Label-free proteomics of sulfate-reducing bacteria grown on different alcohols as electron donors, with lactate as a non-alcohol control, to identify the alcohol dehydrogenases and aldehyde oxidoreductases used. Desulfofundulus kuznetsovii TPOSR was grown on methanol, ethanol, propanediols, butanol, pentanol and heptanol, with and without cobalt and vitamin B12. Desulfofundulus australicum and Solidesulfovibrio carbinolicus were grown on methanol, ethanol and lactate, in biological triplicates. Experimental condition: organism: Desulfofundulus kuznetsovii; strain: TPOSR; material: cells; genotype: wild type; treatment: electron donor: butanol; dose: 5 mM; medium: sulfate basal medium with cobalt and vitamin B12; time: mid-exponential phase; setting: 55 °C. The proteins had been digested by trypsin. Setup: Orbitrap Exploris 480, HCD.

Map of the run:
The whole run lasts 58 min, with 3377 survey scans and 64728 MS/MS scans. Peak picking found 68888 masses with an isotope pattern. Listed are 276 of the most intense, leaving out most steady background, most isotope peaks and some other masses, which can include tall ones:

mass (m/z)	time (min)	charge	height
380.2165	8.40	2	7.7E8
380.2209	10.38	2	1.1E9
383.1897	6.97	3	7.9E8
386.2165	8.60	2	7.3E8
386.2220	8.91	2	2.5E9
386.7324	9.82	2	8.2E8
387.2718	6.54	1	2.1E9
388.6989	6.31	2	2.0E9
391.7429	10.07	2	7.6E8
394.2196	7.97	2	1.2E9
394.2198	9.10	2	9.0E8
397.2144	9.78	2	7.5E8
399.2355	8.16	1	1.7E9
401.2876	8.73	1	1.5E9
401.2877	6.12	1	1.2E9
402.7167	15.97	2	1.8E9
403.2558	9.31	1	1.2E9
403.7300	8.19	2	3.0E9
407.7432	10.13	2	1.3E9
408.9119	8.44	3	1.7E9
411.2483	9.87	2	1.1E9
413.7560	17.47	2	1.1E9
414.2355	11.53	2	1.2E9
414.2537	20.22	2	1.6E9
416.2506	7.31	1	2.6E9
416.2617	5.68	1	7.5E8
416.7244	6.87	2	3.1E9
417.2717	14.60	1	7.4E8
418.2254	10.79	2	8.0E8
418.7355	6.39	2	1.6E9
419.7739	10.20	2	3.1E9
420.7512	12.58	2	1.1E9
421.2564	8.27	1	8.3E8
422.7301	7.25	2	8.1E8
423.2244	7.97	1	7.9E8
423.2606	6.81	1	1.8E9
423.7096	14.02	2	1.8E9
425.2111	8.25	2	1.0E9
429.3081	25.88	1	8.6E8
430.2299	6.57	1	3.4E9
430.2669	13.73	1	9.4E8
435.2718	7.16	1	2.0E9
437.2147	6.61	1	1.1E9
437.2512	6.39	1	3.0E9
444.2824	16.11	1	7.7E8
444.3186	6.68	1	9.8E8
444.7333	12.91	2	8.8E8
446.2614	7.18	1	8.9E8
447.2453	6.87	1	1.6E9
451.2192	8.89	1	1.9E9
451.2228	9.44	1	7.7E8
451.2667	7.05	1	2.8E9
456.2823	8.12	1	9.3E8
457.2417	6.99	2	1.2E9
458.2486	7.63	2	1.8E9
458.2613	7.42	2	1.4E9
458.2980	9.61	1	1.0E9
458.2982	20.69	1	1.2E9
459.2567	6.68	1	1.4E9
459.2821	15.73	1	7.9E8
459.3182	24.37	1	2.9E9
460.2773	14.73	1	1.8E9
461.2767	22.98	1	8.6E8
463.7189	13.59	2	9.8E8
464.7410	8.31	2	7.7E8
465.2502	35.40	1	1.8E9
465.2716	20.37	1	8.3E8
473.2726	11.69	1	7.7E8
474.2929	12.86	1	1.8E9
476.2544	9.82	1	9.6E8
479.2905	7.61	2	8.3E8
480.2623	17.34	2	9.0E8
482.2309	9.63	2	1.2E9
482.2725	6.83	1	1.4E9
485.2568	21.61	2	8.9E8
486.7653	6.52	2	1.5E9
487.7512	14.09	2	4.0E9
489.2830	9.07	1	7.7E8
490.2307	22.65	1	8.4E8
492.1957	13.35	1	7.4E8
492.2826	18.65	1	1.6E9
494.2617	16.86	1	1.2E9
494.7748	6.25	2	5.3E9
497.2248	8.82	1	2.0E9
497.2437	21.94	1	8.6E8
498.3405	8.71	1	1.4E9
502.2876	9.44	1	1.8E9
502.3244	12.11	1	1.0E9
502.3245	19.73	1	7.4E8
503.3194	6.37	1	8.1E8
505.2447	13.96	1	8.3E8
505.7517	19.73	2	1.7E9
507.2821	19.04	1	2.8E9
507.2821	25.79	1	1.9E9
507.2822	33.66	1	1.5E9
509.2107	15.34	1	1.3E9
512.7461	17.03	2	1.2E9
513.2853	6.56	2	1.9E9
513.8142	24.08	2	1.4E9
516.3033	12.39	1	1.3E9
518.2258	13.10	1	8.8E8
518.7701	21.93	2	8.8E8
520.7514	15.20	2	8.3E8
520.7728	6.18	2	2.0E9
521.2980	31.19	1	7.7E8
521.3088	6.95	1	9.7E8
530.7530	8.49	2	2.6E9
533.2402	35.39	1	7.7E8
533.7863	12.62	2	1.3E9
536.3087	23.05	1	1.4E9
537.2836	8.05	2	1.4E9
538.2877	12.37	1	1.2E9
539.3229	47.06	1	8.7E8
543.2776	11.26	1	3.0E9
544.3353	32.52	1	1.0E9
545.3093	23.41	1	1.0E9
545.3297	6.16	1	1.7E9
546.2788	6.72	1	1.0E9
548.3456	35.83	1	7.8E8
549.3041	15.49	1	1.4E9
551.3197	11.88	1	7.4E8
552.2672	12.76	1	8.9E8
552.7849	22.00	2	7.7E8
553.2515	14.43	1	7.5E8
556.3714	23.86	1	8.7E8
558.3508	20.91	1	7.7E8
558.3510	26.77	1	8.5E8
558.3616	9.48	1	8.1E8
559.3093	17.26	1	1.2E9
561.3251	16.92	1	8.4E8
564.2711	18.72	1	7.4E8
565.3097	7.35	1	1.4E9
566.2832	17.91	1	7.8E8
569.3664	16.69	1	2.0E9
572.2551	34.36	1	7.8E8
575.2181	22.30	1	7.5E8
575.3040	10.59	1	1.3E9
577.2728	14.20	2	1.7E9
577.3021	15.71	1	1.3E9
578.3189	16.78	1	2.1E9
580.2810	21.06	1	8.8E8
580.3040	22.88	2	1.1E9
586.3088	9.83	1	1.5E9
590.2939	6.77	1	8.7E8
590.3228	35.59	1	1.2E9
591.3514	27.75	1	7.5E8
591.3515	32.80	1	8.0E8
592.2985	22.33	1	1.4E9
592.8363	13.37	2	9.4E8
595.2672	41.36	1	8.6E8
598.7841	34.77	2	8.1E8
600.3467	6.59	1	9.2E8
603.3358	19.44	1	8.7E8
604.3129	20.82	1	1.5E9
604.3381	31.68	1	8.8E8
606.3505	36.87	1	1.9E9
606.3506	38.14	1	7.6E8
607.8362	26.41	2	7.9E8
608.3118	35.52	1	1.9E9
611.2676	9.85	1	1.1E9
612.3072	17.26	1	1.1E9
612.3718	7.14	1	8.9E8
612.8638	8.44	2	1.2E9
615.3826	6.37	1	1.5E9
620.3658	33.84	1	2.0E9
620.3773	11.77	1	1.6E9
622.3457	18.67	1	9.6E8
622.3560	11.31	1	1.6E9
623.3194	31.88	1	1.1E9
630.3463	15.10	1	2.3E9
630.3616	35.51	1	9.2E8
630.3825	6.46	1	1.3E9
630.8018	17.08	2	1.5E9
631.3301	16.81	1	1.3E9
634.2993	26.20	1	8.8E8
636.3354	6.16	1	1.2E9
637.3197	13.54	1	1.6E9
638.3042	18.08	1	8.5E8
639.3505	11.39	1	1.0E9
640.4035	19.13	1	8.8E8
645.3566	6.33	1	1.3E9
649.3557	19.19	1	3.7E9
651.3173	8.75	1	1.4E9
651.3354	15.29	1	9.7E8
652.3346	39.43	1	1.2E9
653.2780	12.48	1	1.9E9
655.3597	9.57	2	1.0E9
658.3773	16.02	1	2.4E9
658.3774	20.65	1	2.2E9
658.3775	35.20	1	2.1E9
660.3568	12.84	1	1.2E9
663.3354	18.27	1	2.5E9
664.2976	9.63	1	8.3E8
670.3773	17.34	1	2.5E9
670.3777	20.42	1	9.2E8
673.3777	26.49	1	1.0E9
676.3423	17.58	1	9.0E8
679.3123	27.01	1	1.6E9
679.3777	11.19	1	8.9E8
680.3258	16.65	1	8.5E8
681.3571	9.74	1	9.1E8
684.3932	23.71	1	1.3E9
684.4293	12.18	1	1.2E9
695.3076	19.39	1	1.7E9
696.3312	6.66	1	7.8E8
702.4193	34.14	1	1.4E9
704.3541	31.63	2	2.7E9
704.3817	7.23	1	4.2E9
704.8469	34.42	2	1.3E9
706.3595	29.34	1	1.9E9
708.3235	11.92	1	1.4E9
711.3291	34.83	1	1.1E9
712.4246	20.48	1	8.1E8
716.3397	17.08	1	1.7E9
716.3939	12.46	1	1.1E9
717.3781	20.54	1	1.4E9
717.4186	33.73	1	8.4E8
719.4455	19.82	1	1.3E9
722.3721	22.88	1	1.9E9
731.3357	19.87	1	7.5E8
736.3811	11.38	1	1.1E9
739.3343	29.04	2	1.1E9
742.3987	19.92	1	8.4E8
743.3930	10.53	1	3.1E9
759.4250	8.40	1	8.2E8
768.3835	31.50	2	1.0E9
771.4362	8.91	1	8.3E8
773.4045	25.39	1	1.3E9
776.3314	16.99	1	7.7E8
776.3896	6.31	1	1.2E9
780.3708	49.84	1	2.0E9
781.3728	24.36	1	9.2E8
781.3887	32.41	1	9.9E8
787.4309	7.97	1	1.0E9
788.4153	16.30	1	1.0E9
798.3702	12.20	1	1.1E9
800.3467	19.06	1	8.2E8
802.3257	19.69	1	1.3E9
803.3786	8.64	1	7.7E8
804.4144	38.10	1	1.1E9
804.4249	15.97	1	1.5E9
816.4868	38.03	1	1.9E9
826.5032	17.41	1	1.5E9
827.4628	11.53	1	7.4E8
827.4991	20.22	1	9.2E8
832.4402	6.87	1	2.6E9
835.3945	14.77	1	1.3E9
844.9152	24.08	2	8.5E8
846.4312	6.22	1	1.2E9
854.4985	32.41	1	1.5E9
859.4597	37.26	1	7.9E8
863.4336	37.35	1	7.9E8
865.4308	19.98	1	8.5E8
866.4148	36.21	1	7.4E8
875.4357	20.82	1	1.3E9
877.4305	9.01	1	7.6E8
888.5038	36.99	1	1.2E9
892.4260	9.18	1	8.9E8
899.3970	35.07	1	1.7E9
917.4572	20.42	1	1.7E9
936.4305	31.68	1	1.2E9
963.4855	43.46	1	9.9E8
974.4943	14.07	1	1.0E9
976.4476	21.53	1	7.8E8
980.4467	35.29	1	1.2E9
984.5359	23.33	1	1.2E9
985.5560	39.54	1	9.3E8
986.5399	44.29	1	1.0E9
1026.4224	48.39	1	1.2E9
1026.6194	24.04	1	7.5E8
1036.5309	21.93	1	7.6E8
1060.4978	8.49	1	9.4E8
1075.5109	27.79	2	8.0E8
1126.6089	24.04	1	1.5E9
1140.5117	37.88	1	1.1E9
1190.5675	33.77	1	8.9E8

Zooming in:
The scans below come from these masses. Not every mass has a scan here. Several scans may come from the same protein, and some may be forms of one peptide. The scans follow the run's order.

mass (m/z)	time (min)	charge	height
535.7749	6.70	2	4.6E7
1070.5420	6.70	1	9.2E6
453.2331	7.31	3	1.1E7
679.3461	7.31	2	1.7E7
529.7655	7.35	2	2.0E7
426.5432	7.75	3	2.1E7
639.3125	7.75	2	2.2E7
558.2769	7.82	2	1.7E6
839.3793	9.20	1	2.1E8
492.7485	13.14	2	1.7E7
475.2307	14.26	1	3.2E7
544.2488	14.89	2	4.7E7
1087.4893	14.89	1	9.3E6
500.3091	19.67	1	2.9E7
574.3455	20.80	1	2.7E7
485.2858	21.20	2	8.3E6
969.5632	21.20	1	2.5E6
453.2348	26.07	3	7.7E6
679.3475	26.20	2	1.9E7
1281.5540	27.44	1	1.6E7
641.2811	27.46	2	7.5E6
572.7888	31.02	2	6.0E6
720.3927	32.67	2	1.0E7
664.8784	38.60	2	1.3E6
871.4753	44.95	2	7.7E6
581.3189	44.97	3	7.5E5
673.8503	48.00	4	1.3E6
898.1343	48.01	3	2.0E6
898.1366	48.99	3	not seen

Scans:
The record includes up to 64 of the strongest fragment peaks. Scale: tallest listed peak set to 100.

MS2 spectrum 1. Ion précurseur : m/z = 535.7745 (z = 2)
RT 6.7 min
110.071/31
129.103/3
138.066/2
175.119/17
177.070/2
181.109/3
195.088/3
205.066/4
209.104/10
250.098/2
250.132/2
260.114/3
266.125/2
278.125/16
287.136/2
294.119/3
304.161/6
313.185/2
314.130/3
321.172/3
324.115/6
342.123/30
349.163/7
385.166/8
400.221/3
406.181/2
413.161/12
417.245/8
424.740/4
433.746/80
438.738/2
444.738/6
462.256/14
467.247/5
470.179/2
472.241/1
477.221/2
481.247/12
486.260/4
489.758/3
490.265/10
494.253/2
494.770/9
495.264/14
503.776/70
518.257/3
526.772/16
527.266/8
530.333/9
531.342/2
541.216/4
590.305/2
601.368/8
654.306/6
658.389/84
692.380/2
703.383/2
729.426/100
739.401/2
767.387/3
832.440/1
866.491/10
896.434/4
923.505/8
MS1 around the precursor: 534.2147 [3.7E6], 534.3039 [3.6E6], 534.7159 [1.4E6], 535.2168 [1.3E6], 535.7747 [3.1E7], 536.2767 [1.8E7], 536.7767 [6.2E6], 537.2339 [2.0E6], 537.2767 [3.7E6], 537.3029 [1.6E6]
Matched peaks:
  110.071 H immonium
  175.119 y1
  177.070 a2
  181.109 int(HA-CO)
  195.088 int(GH)
  205.066 b2
  209.104 int(HA)
  266.125 int(GHA)
  278.125 b3-CH4SO
  287.136 y2-NH3
  304.161 y2
  313.185 int(AGAI)
  314.130 a3
  324.115 b3-H2O
  342.123 b3
  349.163 b4-CH4SO
  385.166 a4
  400.221 y3-NH3
  406.181 b5-CH4SO
  413.161 b4
  417.245 y3
  424.740 y8-H2O²⁺
  433.746 y8²⁺
  462.256 y9²⁺
  470.179 b5
  477.221 b6-CH4SO
  503.776 p-CH4SO²⁺
  526.772 p-H2O²⁺
  527.266 p-NH3²⁺
  530.333 y4
  541.216 b6
  590.305 b7-CH4SO
  601.368 y5
  654.306 b7
  658.389 y6
  729.426 y7
  767.387 b8
  866.491 y8
  896.434 b9
  923.505 y9
Potential peptides: {"M(+15.99)GHAGAIIER": "high, 99%"}
From: Succinate--CoA ligase [ADP-forming] subunit alpha (sucD, A0A1M6BJV2, Desulfofundulus thermosubterraneus)

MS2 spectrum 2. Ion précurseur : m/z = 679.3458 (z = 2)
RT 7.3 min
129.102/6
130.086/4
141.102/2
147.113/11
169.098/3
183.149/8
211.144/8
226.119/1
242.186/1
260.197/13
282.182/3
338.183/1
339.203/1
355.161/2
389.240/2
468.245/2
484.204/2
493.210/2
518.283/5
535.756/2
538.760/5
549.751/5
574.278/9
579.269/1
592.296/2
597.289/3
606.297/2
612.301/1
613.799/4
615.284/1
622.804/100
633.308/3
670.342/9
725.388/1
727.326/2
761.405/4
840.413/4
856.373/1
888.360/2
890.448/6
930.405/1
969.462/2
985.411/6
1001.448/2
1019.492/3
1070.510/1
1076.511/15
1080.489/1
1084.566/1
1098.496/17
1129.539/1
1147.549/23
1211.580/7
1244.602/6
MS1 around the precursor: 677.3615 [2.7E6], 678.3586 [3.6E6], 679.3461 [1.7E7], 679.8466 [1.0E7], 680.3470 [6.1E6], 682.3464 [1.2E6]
Matched peaks:
  129.102 y1-H2O
  130.086 y1-NH3
  141.102 int(PA-CO)
  147.113 y1
  169.098 int(PA)
  183.149 a2
  211.144 b2
  226.119 int(PAG)
  242.186 y2-H2O
  260.197 y2
  282.182 b3
  339.203 b4
  355.161 int(PAGE)
  389.240 y3
  468.245 b5
  484.204 int(PAGEE)
  518.283 y4
  538.760 y9²⁺
  549.751 b10²⁺
  574.278 y10²⁺
  597.289 b6
  606.297 b11²⁺
  612.301 int(PAGEEK)
  613.799 y11-H2O²⁺
  622.804 y11²⁺
  633.308 y5
  670.342 p-H2O²⁺
  725.388 b7
  761.405 y6
  840.413 b8
  890.448 y7
  969.462 b9
  1019.492 y8
  1076.511 y9
  1080.489 b10-H2O
  1098.496 b10
  1129.539 y10-H2O
  1147.549 y10
  1211.580 b11
  1244.602 y11
Potential peptides: {"LPAGEEKDEEIK": "high, 99%"}
From: Endonuclease, Uma2 family (Restriction endonuclease fold) (SAMN02745218_01088, A0A1M4XG42, Desulfofundulus australicus)

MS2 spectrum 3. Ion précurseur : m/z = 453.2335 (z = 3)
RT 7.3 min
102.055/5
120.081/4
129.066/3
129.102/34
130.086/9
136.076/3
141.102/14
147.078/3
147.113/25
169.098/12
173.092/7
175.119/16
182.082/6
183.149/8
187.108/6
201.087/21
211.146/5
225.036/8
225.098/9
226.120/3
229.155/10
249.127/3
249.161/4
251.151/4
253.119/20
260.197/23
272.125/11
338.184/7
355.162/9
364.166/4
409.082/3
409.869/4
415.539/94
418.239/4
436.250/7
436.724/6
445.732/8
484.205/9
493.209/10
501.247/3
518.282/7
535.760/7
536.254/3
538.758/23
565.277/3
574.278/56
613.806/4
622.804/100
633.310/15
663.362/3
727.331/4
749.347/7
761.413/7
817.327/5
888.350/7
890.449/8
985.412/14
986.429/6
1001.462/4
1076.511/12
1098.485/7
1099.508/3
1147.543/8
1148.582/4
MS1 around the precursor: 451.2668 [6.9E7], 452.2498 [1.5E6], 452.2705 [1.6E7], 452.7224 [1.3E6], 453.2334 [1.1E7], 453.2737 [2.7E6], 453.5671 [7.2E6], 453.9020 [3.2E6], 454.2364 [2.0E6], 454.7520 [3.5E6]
The same neutral mass as scan 2, in a different charge state and at about the same time. The peaks in common include that scan's y5, y6, y7, y9, y9²⁺, y10, y10²⁺ and y11²⁺.
Matched peaks:
  102.055 E immonium
  129.066 int(AG)
  129.102 y1-H2O
  130.086 y1-NH3
  141.102 int(PA-CO)
  147.113 y1
  169.098 int(PA)
  183.149 a2
  211.146 b2
  226.120 int(PAG)
  260.197 y2
  355.162 int(PAGE)
  415.539 y11³⁺
  436.724 y7-H2O²⁺
  445.732 y7²⁺
  484.205 int(PAGEE)
  518.282 y4
  538.758 y9²⁺
  565.277 y10-H2O²⁺
  574.278 y10²⁺
  613.806 y11-H2O²⁺
  622.804 y11²⁺
  633.310 y5
  761.413 y6
  890.449 y7
  1076.511 y9
  1098.485 b10
  1147.543 y10
Potential peptides: {"LPAGEEKDEEIK": "high, 99%"}
From: Endonuclease, Uma2 family (Restriction endonuclease fold) (SAMN02745218_01088, A0A1M4XG42, Desulfofundulus australicus)

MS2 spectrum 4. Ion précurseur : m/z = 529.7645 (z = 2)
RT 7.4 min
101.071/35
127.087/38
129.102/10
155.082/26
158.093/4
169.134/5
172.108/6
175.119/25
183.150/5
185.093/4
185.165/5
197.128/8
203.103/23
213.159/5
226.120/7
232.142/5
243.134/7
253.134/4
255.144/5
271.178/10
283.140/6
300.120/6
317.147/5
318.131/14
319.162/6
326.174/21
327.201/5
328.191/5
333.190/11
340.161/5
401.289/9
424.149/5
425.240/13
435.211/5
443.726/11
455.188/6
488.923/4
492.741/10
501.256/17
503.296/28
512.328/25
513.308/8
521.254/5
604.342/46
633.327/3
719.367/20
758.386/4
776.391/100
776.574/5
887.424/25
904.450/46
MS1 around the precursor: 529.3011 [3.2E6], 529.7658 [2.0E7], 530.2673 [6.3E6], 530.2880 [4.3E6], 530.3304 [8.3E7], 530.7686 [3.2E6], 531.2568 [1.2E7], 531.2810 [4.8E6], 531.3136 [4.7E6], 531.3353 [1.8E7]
Matched peaks:
  101.071 Q immonium
  127.087 a2
  155.082 b2
  158.093 y1-NH3
  175.119 y1
  226.120 int(PQ)
  232.142 y2
  255.144 a3
  283.140 b3
  333.190 y3
  340.161 b4
  443.726 y9-H2O²⁺
  455.188 b5
  492.741 y10-NH3²⁺
  501.256 y10²⁺
  503.296 y5
  521.254 p-NH3²⁺
  604.342 y6
  719.367 y7
  758.386 y8-H2O
  776.391 y8
  887.424 y9-NH3
  904.450 y9
Potential peptides: {"GPQGDTGLTGR": "high, 99%"}
From: S-adenosylmethionine synthase (metK, A0A1M6I210, Desulfofundulus thermosubterraneus)

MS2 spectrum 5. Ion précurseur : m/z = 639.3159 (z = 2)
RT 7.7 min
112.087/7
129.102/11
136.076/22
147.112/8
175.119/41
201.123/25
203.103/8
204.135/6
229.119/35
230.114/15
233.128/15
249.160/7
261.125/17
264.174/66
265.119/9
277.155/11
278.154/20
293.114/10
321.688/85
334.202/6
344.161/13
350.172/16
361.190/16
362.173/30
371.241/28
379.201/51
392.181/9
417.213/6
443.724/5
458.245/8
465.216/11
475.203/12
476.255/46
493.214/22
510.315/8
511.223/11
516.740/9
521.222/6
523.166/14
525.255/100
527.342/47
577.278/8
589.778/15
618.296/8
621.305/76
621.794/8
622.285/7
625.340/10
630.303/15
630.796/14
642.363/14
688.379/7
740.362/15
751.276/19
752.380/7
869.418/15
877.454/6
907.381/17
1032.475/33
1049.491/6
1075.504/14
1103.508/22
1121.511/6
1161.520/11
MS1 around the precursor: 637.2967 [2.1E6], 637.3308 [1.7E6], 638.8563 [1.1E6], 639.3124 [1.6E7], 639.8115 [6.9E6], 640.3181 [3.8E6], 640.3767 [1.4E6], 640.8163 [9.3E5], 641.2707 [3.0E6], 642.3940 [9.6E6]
Matched peaks:
  112.087 R-NH3 immonium
  136.076 Y immonium
  175.119 y1
  201.123 a2
  229.119 b2
  265.119 int(EY-CO)
  293.114 int(EY)
  321.688 y5²⁺
  371.241 y3
  379.201 y6²⁺
  392.181 b3
  443.724 y7²⁺
  510.315 y4-NH3
  516.740 y8-NH3²⁺
  521.222 b4
  523.166 int(YEDD)
  525.255 y8²⁺
  527.342 y4
  589.778 y9²⁺
  625.340 y5-NH3
  630.303 p-H2O²⁺
  630.796 p-NH3²⁺
  642.363 y5
  740.362 y6-NH3
  751.276 b6
  869.418 y7-NH3
  907.381 b7
  1032.475 y8-NH3
  1049.491 y8
  1075.504 a9
  1103.508 b9
  1161.520 y9-NH3
Potential peptides: {"VEYEDDRPVR": "fairly high, 90%"}
From: a variant or close relative of S-adenosylmethionine synthase (metK, A0A1M6I210, Desulfofundulus thermosubterraneus)

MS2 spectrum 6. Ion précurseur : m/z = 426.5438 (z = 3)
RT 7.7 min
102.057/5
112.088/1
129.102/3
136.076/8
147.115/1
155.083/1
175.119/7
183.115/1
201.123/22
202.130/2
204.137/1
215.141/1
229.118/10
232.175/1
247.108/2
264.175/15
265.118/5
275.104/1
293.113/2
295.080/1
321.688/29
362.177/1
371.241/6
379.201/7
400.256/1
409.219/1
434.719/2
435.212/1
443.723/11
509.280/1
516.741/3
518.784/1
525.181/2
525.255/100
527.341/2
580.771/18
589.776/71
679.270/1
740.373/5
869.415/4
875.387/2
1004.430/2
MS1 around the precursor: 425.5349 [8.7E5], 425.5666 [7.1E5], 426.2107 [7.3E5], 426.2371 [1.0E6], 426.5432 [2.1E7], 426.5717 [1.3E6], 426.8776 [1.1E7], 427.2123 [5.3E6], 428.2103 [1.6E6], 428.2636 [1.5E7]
The same neutral mass as scan 5, in a different charge state and at about the same time. Shared peaks include scan 5's y1, y3, y4, y5²⁺, y6²⁺, y7²⁺, y8²⁺ and y9²⁺.
Matched peaks:
  102.057 E immonium
  112.088 R-NH3 immonium
  136.076 Y immonium
  175.119 y1
  201.123 a2
  229.118 b2
  264.175 y4²⁺
  265.118 int(EY-CO)
  275.104 int(EY-H2O)
  293.113 int(EY)
  321.688 y5²⁺
  371.241 y3
  379.201 y6²⁺
  434.719 y7-H2O²⁺
  435.212 y7-NH3²⁺
  443.723 y7²⁺
  516.741 y8-NH3²⁺
  525.255 y8²⁺
  527.341 y4
  580.771 y9-H2O²⁺
  589.776 y9²⁺
  740.373 y6-NH3
  869.415 y7-NH3
  1004.430 b8
Potential peptides: {"VEYEDDRPVR": "high, 99%"}
From: a variant or close relative of S-adenosylmethionine synthase (metK, A0A1M6I210, Desulfofundulus thermosubterraneus)

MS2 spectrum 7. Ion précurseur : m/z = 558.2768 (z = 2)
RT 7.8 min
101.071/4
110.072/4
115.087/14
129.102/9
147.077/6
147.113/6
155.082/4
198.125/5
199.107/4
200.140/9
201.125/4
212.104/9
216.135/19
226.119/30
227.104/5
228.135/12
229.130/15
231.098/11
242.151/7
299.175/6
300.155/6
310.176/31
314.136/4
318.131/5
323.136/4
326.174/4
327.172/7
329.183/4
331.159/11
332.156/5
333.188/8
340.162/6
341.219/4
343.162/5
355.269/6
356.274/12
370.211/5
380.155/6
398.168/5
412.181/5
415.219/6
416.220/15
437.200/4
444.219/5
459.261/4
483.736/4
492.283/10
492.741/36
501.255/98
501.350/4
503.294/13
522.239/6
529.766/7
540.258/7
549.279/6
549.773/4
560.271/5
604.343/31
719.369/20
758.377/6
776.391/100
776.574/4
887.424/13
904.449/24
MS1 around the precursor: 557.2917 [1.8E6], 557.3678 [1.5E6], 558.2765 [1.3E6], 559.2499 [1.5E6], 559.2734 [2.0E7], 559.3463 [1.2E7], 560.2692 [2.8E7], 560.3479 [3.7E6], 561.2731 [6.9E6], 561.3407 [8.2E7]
Relative to scan 4, this peptide measures about 57.02 Da heavier. Recurring here: that scan's y3, y5, y6, y7, y8, y9 and y10²⁺. Moved by the same mass: that scan's b2 to 212.104 (b3 here), b3 to 340.162 (b4 here).
Matched peaks:
  101.071 Q immonium
  155.082 int(GP)
  198.125 int(PQ-CO)
  212.104 b3
  226.119 int(PQ)
  323.136 b4-NH3
  329.183 int(GLTG)
  333.188 y3
  340.162 b4
  380.155 b5-NH3
  398.168 int(PQGD)
  444.219 y9-NH3²⁺
  492.741 y10-NH3²⁺
  501.255 y10²⁺
  503.294 y5
  529.766 y11²⁺
  604.343 y6
  719.369 y7
  758.377 y8-H2O
  776.391 y8
  887.424 y9-NH3
  904.449 y9
Potential peptides: {"GGPQGDTGLTGR": "high, 99%"}
From: S-adenosylmethionine synthase (metK, A0A1M6I210, Desulfofundulus thermosubterraneus)

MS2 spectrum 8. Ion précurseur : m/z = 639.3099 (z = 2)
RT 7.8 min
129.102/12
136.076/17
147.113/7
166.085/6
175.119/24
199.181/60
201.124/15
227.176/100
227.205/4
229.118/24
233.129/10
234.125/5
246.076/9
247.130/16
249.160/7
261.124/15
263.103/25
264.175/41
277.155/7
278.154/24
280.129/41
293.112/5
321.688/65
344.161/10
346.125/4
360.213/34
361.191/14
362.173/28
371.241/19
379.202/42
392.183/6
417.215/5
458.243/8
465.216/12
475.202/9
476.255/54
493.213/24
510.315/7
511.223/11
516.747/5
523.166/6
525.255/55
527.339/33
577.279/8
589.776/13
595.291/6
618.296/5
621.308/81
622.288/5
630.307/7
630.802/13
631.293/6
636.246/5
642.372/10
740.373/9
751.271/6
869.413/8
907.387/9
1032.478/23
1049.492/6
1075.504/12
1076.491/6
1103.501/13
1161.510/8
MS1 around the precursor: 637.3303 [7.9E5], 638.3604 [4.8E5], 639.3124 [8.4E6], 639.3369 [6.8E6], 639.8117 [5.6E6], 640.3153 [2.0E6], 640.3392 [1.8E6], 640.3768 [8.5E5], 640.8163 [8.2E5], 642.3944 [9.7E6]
Same neutral mass as scan 6, in a different charge state and at about the same time. Recurring here: that scan's b2, y1, y3, y4, y5²⁺, y6²⁺, y8²⁺ and y9²⁺.
Matched peaks:
  136.076 Y immonium
  175.119 y1
  201.124 a2
  229.118 b2
  321.688 y5²⁺
  371.241 y3
  379.202 y6²⁺
  392.183 b3
  510.315 y4-NH3
  516.747 y8-NH3²⁺
  523.166 int(YEDD)
  525.255 y8²⁺
  527.339 y4
  589.776 y9²⁺
  630.307 p-H2O²⁺
  630.802 p-NH3²⁺
  636.246 b5
  642.372 y5
  740.373 y6-NH3
  751.271 b6
  869.413 y7-NH3
  907.387 b7
  1032.478 y8-NH3
  1049.492 y8
  1075.504 a9
  1103.501 b9
  1161.510 y9-NH3
Potential peptides: {"VEYEDDRPVR": "high, 99%"}
From: a variant or close relative of S-adenosylmethionine synthase (metK, A0A1M6I210, Desulfofundulus thermosubterraneus)

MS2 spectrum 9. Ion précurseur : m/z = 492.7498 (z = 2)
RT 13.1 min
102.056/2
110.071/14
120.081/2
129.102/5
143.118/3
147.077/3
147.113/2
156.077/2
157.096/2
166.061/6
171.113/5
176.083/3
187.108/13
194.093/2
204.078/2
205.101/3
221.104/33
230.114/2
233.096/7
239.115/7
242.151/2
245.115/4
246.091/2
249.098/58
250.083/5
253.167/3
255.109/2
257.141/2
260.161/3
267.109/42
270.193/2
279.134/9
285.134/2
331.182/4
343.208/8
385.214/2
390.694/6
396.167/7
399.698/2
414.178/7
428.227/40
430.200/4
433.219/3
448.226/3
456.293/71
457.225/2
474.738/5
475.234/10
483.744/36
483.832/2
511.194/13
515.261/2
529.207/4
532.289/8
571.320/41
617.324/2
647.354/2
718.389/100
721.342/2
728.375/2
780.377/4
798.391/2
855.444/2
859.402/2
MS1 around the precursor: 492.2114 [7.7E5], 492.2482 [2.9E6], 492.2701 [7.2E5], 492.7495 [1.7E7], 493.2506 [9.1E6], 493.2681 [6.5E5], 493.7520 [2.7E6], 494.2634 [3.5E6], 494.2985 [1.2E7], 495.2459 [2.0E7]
Matched peaks:
  102.056 a1
  110.071 H immonium
  120.081 F immonium
  187.108 y2
  239.115 a2
  249.098 b2-H2O
  257.141 int(HF-CO)
  267.109 b2
  270.193 int(LR)
  285.134 int(HF)
  343.208 y3
  390.694 b6-H2O²⁺
  396.167 b3-H2O
  399.698 b6²⁺
  414.178 b3
  428.227 y7²⁺
  448.226 b7²⁺
  456.293 y4
  483.744 p-H2O²⁺
  511.194 b4-H2O
  529.207 b4
  532.289 int(FDLR)
  571.320 y5
  718.389 y6
  780.377 b6-H2O
  798.391 b6
  855.444 y7
Potential peptides: {"EHFDLRPA": "high, 99%"}
From: S-adenosylmethionine synthase (metK, A0A1M6I210, Desulfofundulus thermosubterraneus)

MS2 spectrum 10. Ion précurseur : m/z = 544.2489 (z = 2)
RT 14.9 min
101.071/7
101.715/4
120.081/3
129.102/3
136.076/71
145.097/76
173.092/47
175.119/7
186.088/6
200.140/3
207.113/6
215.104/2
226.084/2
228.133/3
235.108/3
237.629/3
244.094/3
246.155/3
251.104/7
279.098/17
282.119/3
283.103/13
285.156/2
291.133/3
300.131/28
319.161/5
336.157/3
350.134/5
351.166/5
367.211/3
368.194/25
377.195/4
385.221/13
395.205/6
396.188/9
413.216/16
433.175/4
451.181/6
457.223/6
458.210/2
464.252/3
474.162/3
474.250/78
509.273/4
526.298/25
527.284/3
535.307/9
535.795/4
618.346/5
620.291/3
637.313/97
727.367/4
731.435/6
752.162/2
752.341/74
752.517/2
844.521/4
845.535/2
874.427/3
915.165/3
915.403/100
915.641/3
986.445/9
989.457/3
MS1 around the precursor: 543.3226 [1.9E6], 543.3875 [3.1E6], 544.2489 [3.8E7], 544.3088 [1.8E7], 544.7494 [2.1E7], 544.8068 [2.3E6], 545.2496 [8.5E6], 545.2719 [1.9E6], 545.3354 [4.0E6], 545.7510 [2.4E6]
Matched peaks:
  136.076 Y immonium
  145.097 a2
  173.092 b2
  175.119 y1
  207.113 int(AY-CO)
  235.108 int(AY)
  237.629 y4²⁺
  246.155 y2
  251.104 int(YD-CO)
  279.098 int(YD)
  319.161 y5²⁺
  336.157 b3
  350.134 int(AYD)
  377.195 y3
  433.175 b4-H2O
  451.181 b4
  457.223 y4-NH3
  458.210 y7²⁺
  474.250 y4
  620.291 y5-NH3
  637.313 y5
  752.341 y6
  915.403 y7
  986.445 y8
Potential peptides: {"TAYDYPMAR": "high, 99%"}
From: 3-methyl-2-oxobutanoate hydroxymethyltransferase (panB, A0A1M4WL42, Desulfofundulus australicus)

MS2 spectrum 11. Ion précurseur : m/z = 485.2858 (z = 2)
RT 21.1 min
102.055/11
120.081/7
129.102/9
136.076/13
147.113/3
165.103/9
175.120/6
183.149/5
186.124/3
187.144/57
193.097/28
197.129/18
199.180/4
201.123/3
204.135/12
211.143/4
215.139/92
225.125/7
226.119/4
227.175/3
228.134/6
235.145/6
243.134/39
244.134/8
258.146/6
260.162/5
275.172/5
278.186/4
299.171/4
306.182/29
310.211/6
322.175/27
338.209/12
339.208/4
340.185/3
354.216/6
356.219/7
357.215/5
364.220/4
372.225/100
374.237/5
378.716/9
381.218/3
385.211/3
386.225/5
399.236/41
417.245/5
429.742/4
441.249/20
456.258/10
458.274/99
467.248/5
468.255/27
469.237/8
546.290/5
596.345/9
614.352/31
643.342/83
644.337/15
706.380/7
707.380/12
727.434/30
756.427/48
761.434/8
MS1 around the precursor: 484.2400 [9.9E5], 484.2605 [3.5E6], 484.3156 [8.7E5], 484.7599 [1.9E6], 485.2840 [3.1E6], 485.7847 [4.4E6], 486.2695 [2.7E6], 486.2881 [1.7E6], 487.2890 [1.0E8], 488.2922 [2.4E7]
Matched peaks:
  102.055 a1
  129.102 y1-H2O
  147.113 y1
  186.124 y2-H2O
  204.135 y2
  215.139 a2
  225.125 b2-H2O
  226.119 int(PAG)
  243.134 b2
  258.146 y3-NH3
  275.172 y3
  322.175 int(EIP-H2O)
  338.209 b3-H2O
  340.185 int(EIP)
  354.216 y4-H2O
  356.219 b3
  364.220 y7²⁺
  372.225 y4
  467.248 b4-H2O
  596.345 y6-H2O
  614.352 y6
  727.434 y7
Potential peptides: {"ELLEIPAGK": "high, 99%"}
From: ADP-ribose pyrophosphatase (SAMN02745219_03176, A0A1M6LKS8, Desulfofundulus thermosubterraneus)

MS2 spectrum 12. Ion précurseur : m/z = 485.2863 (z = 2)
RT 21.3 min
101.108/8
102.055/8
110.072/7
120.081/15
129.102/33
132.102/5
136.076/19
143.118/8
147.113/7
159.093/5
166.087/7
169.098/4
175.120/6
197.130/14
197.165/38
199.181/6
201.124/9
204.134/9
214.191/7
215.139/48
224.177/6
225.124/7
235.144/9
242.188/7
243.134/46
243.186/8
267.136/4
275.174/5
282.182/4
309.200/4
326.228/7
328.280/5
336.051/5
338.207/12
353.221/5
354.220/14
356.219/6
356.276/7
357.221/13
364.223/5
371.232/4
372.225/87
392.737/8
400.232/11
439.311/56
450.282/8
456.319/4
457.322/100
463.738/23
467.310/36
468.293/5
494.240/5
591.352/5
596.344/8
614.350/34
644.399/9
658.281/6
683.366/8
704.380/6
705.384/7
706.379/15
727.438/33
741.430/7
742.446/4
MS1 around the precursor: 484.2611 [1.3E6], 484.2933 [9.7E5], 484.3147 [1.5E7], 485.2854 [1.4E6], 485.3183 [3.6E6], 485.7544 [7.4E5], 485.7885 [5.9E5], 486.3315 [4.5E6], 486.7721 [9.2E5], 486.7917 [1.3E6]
The same precursor as scan 11 and at about the same time. Recurring here: that scan's b3, y1, y2, y3, y4, y6, y7 and y7²⁺.
Matched peaks:
  101.108 K immonium
  102.055 a1
  129.102 y1-H2O
  147.113 y1
  204.134 y2
  215.139 a2
  225.124 b2-H2O
  243.134 b2
  275.174 y3
  282.182 int(IPA)
  338.207 b3-H2O
  356.219 b3
  364.223 y7²⁺
  372.225 y4
  596.344 y6-H2O
  614.350 y6
  727.438 y7
Potential peptides: {"ELLEIPAGK": "high, 98%"}
From: ADP-ribose pyrophosphatase (SAMN02745219_03176, A0A1M6LKS8, Desulfofundulus thermosubterraneus)

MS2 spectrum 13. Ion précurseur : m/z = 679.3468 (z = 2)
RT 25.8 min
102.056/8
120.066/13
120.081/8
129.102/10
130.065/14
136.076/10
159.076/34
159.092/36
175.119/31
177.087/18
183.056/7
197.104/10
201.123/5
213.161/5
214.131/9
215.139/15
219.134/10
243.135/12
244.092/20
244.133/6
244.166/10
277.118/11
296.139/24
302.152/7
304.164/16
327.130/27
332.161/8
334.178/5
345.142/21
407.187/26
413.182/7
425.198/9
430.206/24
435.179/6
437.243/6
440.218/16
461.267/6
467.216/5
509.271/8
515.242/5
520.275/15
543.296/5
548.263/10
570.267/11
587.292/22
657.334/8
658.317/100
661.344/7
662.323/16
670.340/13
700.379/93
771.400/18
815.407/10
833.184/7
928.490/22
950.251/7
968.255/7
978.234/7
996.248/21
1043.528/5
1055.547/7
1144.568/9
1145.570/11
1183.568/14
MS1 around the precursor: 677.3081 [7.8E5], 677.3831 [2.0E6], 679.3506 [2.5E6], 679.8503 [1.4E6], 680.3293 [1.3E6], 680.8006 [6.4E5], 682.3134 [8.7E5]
Matched peaks:
  102.056 E immonium
  159.092 W immonium
  175.119 y1
  197.104 b2-NH3
  214.131 b2
  304.164 y2
  413.182 b4-NH3
  430.206 b4
  543.296 b5
  570.267 y4-NH3
  587.292 y4
  658.317 b6
  670.340 p-H2O²⁺
  700.379 y5
  771.400 b7
  815.407 y6
  928.490 y7
  1043.528 y8
  1144.568 y9
  1145.570 y9 13C
  1183.568 b10
Potential peptides: {"GRTDIDLPWER": "high, 99%"}
From: S-adenosylmethionine synthase (metK, A0A1M6I210, Desulfofundulus thermosubterraneus)

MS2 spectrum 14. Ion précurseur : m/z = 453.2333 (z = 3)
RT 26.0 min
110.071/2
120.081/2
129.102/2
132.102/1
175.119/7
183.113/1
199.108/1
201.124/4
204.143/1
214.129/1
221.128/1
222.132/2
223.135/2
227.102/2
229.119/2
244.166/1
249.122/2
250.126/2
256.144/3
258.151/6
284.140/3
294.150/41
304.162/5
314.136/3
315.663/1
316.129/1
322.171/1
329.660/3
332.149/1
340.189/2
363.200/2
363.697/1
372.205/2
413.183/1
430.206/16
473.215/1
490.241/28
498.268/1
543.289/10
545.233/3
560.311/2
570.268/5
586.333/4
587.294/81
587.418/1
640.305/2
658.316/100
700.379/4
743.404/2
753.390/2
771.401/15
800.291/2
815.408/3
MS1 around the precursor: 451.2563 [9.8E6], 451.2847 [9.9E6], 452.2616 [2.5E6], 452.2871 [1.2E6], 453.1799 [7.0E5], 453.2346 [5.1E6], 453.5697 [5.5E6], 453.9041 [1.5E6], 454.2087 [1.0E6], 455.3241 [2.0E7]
The same neutral mass as scan 13, at another charge and at about the same time. The peaks in common include that scan's b5, b6, b7, y1, y2, y4, y5 and y6.
Matched peaks:
  175.119 y1
  201.124 int(DI-CO)
  214.129 b2
  229.119 int(DI)
  256.144 int(PW-CO)
  284.140 int(PW)
  294.150 y4²⁺
  304.162 y2
  316.129 int(WE)
  329.660 b6²⁺
  413.183 b4-NH3
  430.206 b4
  473.215 y3-NH3
  490.241 y3
  543.289 b5
  570.268 y4-NH3
  587.294 y4
  640.305 b6-H2O
  658.316 b6
  700.379 y5
  743.404 a7
  753.390 b7-H2O
  771.401 b7
  815.408 y6
Potential peptides: {"GRTDIDLPWER": "high, 99%"}
From: S-adenosylmethionine synthase (metK, A0A1M6I210, Desulfofundulus thermosubterraneus)

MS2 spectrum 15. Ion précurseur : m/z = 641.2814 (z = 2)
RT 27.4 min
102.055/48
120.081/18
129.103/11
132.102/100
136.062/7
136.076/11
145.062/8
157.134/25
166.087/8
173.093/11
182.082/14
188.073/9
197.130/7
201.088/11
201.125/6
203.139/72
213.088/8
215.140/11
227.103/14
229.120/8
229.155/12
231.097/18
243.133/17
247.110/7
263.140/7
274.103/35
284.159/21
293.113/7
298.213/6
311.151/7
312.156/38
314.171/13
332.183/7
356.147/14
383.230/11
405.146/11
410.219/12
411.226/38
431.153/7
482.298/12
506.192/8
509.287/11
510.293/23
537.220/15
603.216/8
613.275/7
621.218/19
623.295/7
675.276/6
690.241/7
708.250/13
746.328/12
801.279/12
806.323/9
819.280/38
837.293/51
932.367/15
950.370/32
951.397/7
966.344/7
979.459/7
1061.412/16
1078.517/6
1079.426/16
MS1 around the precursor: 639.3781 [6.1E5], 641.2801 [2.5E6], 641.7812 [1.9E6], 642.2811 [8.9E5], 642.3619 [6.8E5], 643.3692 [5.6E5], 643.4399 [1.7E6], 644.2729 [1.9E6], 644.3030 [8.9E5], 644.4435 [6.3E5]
Matched peaks:
  102.055 E immonium
  132.102 y1
  145.062 b2
  173.093 int(EA-CO)
  201.088 int(EA)
  203.139 y2
  215.140 int(EI-CO)
  243.133 int(EI)
  274.103 b3
  314.171 y3-H2O
  332.183 y3
  405.146 b4
  506.192 b5
  603.216 b6-H2O
  621.218 b6
  690.241 b7-H2O
  708.250 b7
  819.280 b8-H2O
  837.293 b8
  932.367 b9-H2O
  950.370 b9
  1061.412 b10-H2O
  1079.426 b10
Potential peptides: {"SGEMTDSEIEAI": "high, 99%"}
From: a variant or close relative of S-adenosylmethionine synthase (metK, A0A1M6I210, Desulfofundulus thermosubterraneus)

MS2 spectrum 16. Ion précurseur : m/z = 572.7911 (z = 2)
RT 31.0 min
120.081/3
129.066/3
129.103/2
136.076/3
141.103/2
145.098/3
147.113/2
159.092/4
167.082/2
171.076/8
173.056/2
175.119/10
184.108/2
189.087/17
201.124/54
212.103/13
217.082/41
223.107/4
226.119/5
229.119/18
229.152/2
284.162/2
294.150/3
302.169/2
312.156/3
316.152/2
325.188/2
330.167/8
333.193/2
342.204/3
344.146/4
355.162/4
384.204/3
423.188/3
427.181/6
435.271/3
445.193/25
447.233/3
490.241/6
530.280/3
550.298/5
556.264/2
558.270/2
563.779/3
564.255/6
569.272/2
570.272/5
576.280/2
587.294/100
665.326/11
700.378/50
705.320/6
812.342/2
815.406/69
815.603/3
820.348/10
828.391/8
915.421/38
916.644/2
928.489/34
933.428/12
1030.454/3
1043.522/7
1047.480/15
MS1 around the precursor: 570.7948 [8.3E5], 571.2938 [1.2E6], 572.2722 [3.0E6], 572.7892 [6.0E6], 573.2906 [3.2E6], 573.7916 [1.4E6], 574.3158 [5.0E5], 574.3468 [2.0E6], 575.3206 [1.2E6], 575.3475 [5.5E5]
Compared with scan 14, the neutral mass is about 213.11 Da lighter. Shared peaks include that scan's y1, y3, y4, y4²⁺, y5 and y6.
Matched peaks:
  159.092 W immonium
  175.119 y1
  189.087 a2
  201.124 int(DI-CO)
  217.082 b2
  229.119 int(DI)
  294.150 y4²⁺
  302.169 a3
  312.156 b3-H2O
  330.167 b3
  342.204 int(IDL)
  344.146 int(DID)
  427.181 b4-H2O
  445.193 b4
  490.241 y3
  563.779 p-H2O²⁺
  570.272 y4-NH3
  587.294 y4
  700.378 y5
  815.406 y6
  928.489 y7
  1043.522 y8
Potential peptides: {"TDIDLPWER": "fairly high, 90%"}
From: S-adenosylmethionine synthase (metK, A0A1M6I210, Desulfofundulus thermosubterraneus)

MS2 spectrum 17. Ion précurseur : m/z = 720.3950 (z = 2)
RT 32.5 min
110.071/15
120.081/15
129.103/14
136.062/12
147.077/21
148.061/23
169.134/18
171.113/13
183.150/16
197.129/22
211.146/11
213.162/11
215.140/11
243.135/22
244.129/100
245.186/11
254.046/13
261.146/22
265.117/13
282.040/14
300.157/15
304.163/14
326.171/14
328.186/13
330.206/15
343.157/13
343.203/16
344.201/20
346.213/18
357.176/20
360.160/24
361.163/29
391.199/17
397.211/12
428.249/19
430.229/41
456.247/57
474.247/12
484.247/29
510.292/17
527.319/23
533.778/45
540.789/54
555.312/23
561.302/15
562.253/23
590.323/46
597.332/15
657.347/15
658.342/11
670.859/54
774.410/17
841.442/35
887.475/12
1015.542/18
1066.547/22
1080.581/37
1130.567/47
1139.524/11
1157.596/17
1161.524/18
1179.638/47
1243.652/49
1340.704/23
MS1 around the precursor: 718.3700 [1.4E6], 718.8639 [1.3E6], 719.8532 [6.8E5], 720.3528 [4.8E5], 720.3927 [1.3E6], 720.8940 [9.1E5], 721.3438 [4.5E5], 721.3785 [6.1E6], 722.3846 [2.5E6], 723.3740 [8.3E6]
Matched peaks:
  148.061 y1
  169.134 a2
  197.129 b2
  243.135 y2-H2O
  261.146 y2
  326.171 int(PLD)
  357.176 int(LDQ)
  533.778 b9²⁺
  590.323 b10²⁺
  670.859 y11²⁺
  774.410 y6
  887.475 y7
  1015.542 y8
  1066.547 b9
  1130.567 y9
  1179.638 b10
  1243.652 y10
  1340.704 y11
Potential peptides: {"VPLDQIREDLIE": "high, 99%"}
From: S-adenosylmethionine synthase (metK, A0A1M6I210, Desulfofundulus thermosubterraneus)

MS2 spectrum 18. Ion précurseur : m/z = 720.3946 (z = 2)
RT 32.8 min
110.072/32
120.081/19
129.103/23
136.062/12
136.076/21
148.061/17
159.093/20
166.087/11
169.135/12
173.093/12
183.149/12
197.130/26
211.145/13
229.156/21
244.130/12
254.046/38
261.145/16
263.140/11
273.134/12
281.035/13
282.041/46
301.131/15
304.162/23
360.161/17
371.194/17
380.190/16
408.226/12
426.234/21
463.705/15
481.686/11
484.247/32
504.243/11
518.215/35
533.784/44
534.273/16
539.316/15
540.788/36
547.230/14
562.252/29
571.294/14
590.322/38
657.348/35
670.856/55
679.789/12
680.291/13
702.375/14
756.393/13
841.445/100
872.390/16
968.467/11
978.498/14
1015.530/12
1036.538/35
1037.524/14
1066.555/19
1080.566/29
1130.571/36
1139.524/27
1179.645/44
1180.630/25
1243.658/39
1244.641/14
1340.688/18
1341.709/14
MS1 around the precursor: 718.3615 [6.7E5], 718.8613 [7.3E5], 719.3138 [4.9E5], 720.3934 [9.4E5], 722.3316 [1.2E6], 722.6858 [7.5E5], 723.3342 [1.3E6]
Same precursor as scan 17 and at about the same time. Recurring here: that scan's b10²⁺, y1, y2, y8, y9, y10, y11 and y11²⁺.
Matched peaks:
  148.061 y1
  169.135 a2
  197.130 b2
  261.145 y2
  533.784 b9²⁺
  590.322 b10²⁺
  670.856 y11²⁺
  756.393 y6-H2O
  1015.530 y8
  1066.555 b9
  1130.571 y9
  1179.645 b10
  1243.658 y10
  1340.688 y11
Potential peptides: {"VPLDQIREDLIE": "high, 99%"}
From: S-adenosylmethionine synthase (metK, A0A1M6I210, Desulfofundulus thermosubterraneus)

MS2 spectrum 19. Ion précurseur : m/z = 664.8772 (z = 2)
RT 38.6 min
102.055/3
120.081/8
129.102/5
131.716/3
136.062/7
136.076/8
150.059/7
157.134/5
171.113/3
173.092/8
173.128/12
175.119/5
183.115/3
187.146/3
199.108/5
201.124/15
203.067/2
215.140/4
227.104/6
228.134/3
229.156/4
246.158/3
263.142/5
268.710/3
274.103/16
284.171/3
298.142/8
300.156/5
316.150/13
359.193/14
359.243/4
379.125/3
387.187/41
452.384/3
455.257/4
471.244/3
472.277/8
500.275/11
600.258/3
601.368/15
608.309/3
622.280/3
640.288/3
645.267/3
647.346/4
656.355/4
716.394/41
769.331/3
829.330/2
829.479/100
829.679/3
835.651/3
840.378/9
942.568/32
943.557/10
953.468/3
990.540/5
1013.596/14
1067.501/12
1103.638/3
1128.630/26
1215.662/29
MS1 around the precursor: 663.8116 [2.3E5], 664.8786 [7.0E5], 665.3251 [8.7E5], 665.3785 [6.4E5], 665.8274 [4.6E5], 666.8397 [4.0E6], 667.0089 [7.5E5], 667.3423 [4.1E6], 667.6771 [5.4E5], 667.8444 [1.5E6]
Matched peaks:
  102.055 E immonium
  173.128 a2
  175.119 y1
  183.115 b2-H2O
  201.124 b2
  203.067 int(SD)
  246.158 y2
  274.103 int(SDA)
  298.142 b3-H2O
  300.156 int(DAI)
  316.150 b3
  359.193 a4
  359.243 y3
  387.187 b4
  471.244 int(ILDE)
  472.277 a5
  500.275 b5
  601.368 y5
  656.355 p-NH3²⁺
  716.394 y6
  829.479 y7
  942.568 y8
  1013.596 y9
  1128.630 y10
  1215.662 y11
Potential peptides: {"ISDAILDEIIAR": "high, 99%"}
From: S-adenosylmethionine synthase (metK, A0A1M6I210, Desulfofundulus thermosubterraneus)

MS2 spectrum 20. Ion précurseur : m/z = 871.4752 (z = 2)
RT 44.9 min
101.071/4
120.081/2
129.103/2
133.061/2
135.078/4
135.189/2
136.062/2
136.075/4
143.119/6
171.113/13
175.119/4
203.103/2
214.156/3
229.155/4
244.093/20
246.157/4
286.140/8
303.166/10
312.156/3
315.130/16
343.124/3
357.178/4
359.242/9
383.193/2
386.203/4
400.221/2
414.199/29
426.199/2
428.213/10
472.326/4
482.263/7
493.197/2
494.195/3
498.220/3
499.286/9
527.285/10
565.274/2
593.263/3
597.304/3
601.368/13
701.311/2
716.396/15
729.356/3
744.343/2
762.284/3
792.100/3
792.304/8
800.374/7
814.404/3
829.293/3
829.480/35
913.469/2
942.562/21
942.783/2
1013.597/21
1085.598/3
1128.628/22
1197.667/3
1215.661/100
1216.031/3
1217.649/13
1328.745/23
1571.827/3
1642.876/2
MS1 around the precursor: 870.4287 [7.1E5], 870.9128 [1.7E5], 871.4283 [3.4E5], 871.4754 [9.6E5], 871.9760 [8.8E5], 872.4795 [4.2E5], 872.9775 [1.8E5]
Against scan 19, the neutral mass is about 413.20 Da heavier. Shared peaks include scan 19's y3, y5, y6, y7, y8, y9, y10 and y11. Shifted by that mass: scan 19's b4 to 800.374 (b8 here), b5 to 913.469 (b9 here).
Matched peaks:
  101.071 Q immonium
  143.119 a2
  171.113 b2
  175.119 y1
  244.093 int(DQ)
  246.157 y2
  286.140 b3
  315.130 int(ADQ)
  357.178 int(DQI)
  359.242 y3
  386.203 a4
  414.199 b4
  428.213 int(ADQI)
  472.326 y4
  499.286 a5
  527.285 b5
  601.368 y5
  716.396 y6
  800.374 b8
  829.480 y7
  913.469 b9
  942.562 y8
  1013.597 y9
  1128.628 y10
  1215.661 y11
  1328.745 y12
  1571.827 y14
  1642.876 y15
Potential peptides: {"VADQISDAILDEIIAR": "high, 99%"}
From: S-adenosylmethionine synthase (metK, A0A1M6I210, Desulfofundulus thermosubterraneus)

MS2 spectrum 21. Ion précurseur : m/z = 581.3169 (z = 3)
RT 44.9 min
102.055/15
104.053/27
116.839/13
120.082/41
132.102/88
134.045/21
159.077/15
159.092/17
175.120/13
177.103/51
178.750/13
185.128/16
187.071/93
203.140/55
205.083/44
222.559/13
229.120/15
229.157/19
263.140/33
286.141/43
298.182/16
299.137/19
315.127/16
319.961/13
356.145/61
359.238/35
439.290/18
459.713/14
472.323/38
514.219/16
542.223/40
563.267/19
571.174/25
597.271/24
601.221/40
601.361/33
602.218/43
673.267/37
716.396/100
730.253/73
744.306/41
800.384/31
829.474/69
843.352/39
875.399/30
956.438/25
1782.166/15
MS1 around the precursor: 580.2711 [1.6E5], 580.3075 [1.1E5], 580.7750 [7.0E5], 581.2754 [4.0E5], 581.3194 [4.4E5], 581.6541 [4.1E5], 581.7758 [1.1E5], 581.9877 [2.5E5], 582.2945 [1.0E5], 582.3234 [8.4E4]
Same neutral mass as scan 20, in a different charge state and at about the same time. The peaks in common include that scan's b3, b8, y1, y3, y4, y5, y6 and y7.
Matched peaks:
  102.055 E immonium
  175.120 y1
  286.141 b3
  315.127 int(ADQ)
  359.238 y3
  472.323 y4
  601.361 y5
  716.396 y6
  800.384 b8
  829.474 y7
Potential peptides: {"VADQISDAILDEIIAR": "high, 99%"}
From: S-adenosylmethionine synthase (metK, A0A1M6I210, Desulfofundulus thermosubterraneus)

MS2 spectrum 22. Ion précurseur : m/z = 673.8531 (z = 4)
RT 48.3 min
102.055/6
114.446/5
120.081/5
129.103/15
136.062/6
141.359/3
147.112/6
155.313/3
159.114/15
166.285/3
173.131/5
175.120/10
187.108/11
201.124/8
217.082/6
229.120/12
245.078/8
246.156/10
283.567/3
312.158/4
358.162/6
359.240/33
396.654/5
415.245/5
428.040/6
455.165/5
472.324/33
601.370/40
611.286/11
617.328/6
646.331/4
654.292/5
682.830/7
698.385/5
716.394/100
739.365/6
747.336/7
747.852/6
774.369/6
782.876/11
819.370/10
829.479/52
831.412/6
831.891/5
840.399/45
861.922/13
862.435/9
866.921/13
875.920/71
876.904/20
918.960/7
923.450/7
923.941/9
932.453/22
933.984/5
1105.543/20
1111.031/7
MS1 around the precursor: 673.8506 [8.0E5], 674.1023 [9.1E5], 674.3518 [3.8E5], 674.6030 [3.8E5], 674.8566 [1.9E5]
Against scan 20, this peptide measures about 950.45 Da heavier. The peaks in common include scan 20's y1, y2, y3, y4, y5, y6 and y7.
Matched peaks:
  102.055 E immonium
  159.114 a2
  175.120 y1
  187.108 b2
  201.124 int(VT)
  217.082 int(DE-CO)
  229.120 int(LD)
  245.078 int(DE)
  246.156 y2
  358.162 int(LDE)
  359.240 y3
  415.245 y7²⁺
  472.324 y4
  601.370 y5
  611.286 b6
  682.830 b13²⁺
  698.385 y6-H2O
  716.394 y6
  739.365 b14²⁺
  774.369 b15-NH3²⁺
  782.876 b15²⁺
  829.479 y7
  831.891 b16-NH3²⁺
  840.399 b16²⁺
  866.921 b17-H2O²⁺
  875.920 b17²⁺
  923.450 b18-H2O²⁺
  923.941 b18-NH3²⁺
  932.453 b18²⁺
  1111.031 b21²⁺
Potential peptides: {"SVTEGHPDKVADQISDAILDEIIAR": "high, 99%"}
From: S-adenosylmethionine synthase (metK, A0A1M6I210, Desulfofundulus thermosubterraneus)

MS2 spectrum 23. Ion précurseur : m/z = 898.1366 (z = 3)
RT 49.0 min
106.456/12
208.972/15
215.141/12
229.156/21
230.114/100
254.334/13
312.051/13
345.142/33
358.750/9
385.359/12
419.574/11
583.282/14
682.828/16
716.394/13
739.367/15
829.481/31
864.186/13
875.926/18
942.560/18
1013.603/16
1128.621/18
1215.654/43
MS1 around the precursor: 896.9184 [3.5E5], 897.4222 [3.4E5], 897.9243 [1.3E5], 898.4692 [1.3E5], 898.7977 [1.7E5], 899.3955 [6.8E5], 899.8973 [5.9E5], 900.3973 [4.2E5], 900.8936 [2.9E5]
The same neutral mass as scan 22, in a different charge state. The peaks in common include scan 22's b13²⁺, b14²⁺, b17²⁺, y6 and y7.
Matched peaks:
  682.828 b13²⁺
  716.394 y6
  739.367 b14²⁺
  829.481 y7
  875.926 b17²⁺
  942.560 y8
  1013.603 y9
  1128.621 y10
  1215.654 y11
Potential peptides: {"SVTEGHPDKVADQISDAILDEIIAR": "fairly high, 90%"}
From: S-adenosylmethionine synthase (metK, A0A1M6I210, Desulfofundulus thermosubterraneus)

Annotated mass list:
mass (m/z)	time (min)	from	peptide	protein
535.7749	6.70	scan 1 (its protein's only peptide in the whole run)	M(+15.99)GHAGAIIER	sucD (rests on one peptide)
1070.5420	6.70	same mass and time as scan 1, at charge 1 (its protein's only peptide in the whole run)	M(+15.99)GHAGAIIER	sucD (rests on one peptide)
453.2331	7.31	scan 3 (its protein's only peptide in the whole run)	LPAGEEKDEEIK	Endonuclease, Uma2 family (Restriction endonuclease fold) (A0A1M4XG42) (rests on one peptide)
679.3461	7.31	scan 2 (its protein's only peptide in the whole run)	LPAGEEKDEEIK	Endonuclease, Uma2 family (Restriction endonuclease fold) (A0A1M4XG42) (rests on one peptide)
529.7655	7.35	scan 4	GPQGDTGLTGR	metK
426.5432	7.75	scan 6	VEYEDDRPVR	a variant or close relative of metK
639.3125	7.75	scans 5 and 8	VEYEDDRPVR	a variant or close relative of metK
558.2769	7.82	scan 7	GGPQGDTGLTGR	metK
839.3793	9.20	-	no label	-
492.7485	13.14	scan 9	EHFDLRPA	metK
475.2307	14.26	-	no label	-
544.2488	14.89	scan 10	TAYDYPMAR	panB
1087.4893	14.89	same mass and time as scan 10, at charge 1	TAYDYPMAR	panB
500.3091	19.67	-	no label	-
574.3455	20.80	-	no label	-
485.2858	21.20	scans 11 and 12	ELLEIPAGK	ADP-ribose pyrophosphatase (A0A1M6LKS8)
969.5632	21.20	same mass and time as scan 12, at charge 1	ELLEIPAGK	ADP-ribose pyrophosphatase (A0A1M6LKS8)
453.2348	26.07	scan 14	GRTDIDLPWER	metK
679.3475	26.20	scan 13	GRTDIDLPWER	metK
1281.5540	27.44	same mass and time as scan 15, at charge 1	SGEMTDSEIEAI	a variant or close relative of metK
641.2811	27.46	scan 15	SGEMTDSEIEAI	a variant or close relative of metK
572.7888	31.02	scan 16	TDIDLPWER	metK
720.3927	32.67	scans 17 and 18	VPLDQIREDLIE	metK
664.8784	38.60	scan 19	ISDAILDEIIAR	metK
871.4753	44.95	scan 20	VADQISDAILDEIIAR	metK
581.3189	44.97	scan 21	VADQISDAILDEIIAR	metK
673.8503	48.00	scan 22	SVTEGHPDKVADQISDAILDEIIAR	metK
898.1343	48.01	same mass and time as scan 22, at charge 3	SVTEGHPDKVADQISDAILDEIIAR	metK
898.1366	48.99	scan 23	SVTEGHPDKVADQISDAILDEIIAR	metK

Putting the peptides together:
- Scans 4, 5, 6, 7, 8, 9, 13, 14, 15, 16, 17, 18, 19, 20, 21, 22 and 23: 11 peptides of S-adenosylmethionine synthase (metK, A0A1M6I210, Desulfofundulus thermosubterraneus) or of its close relatives.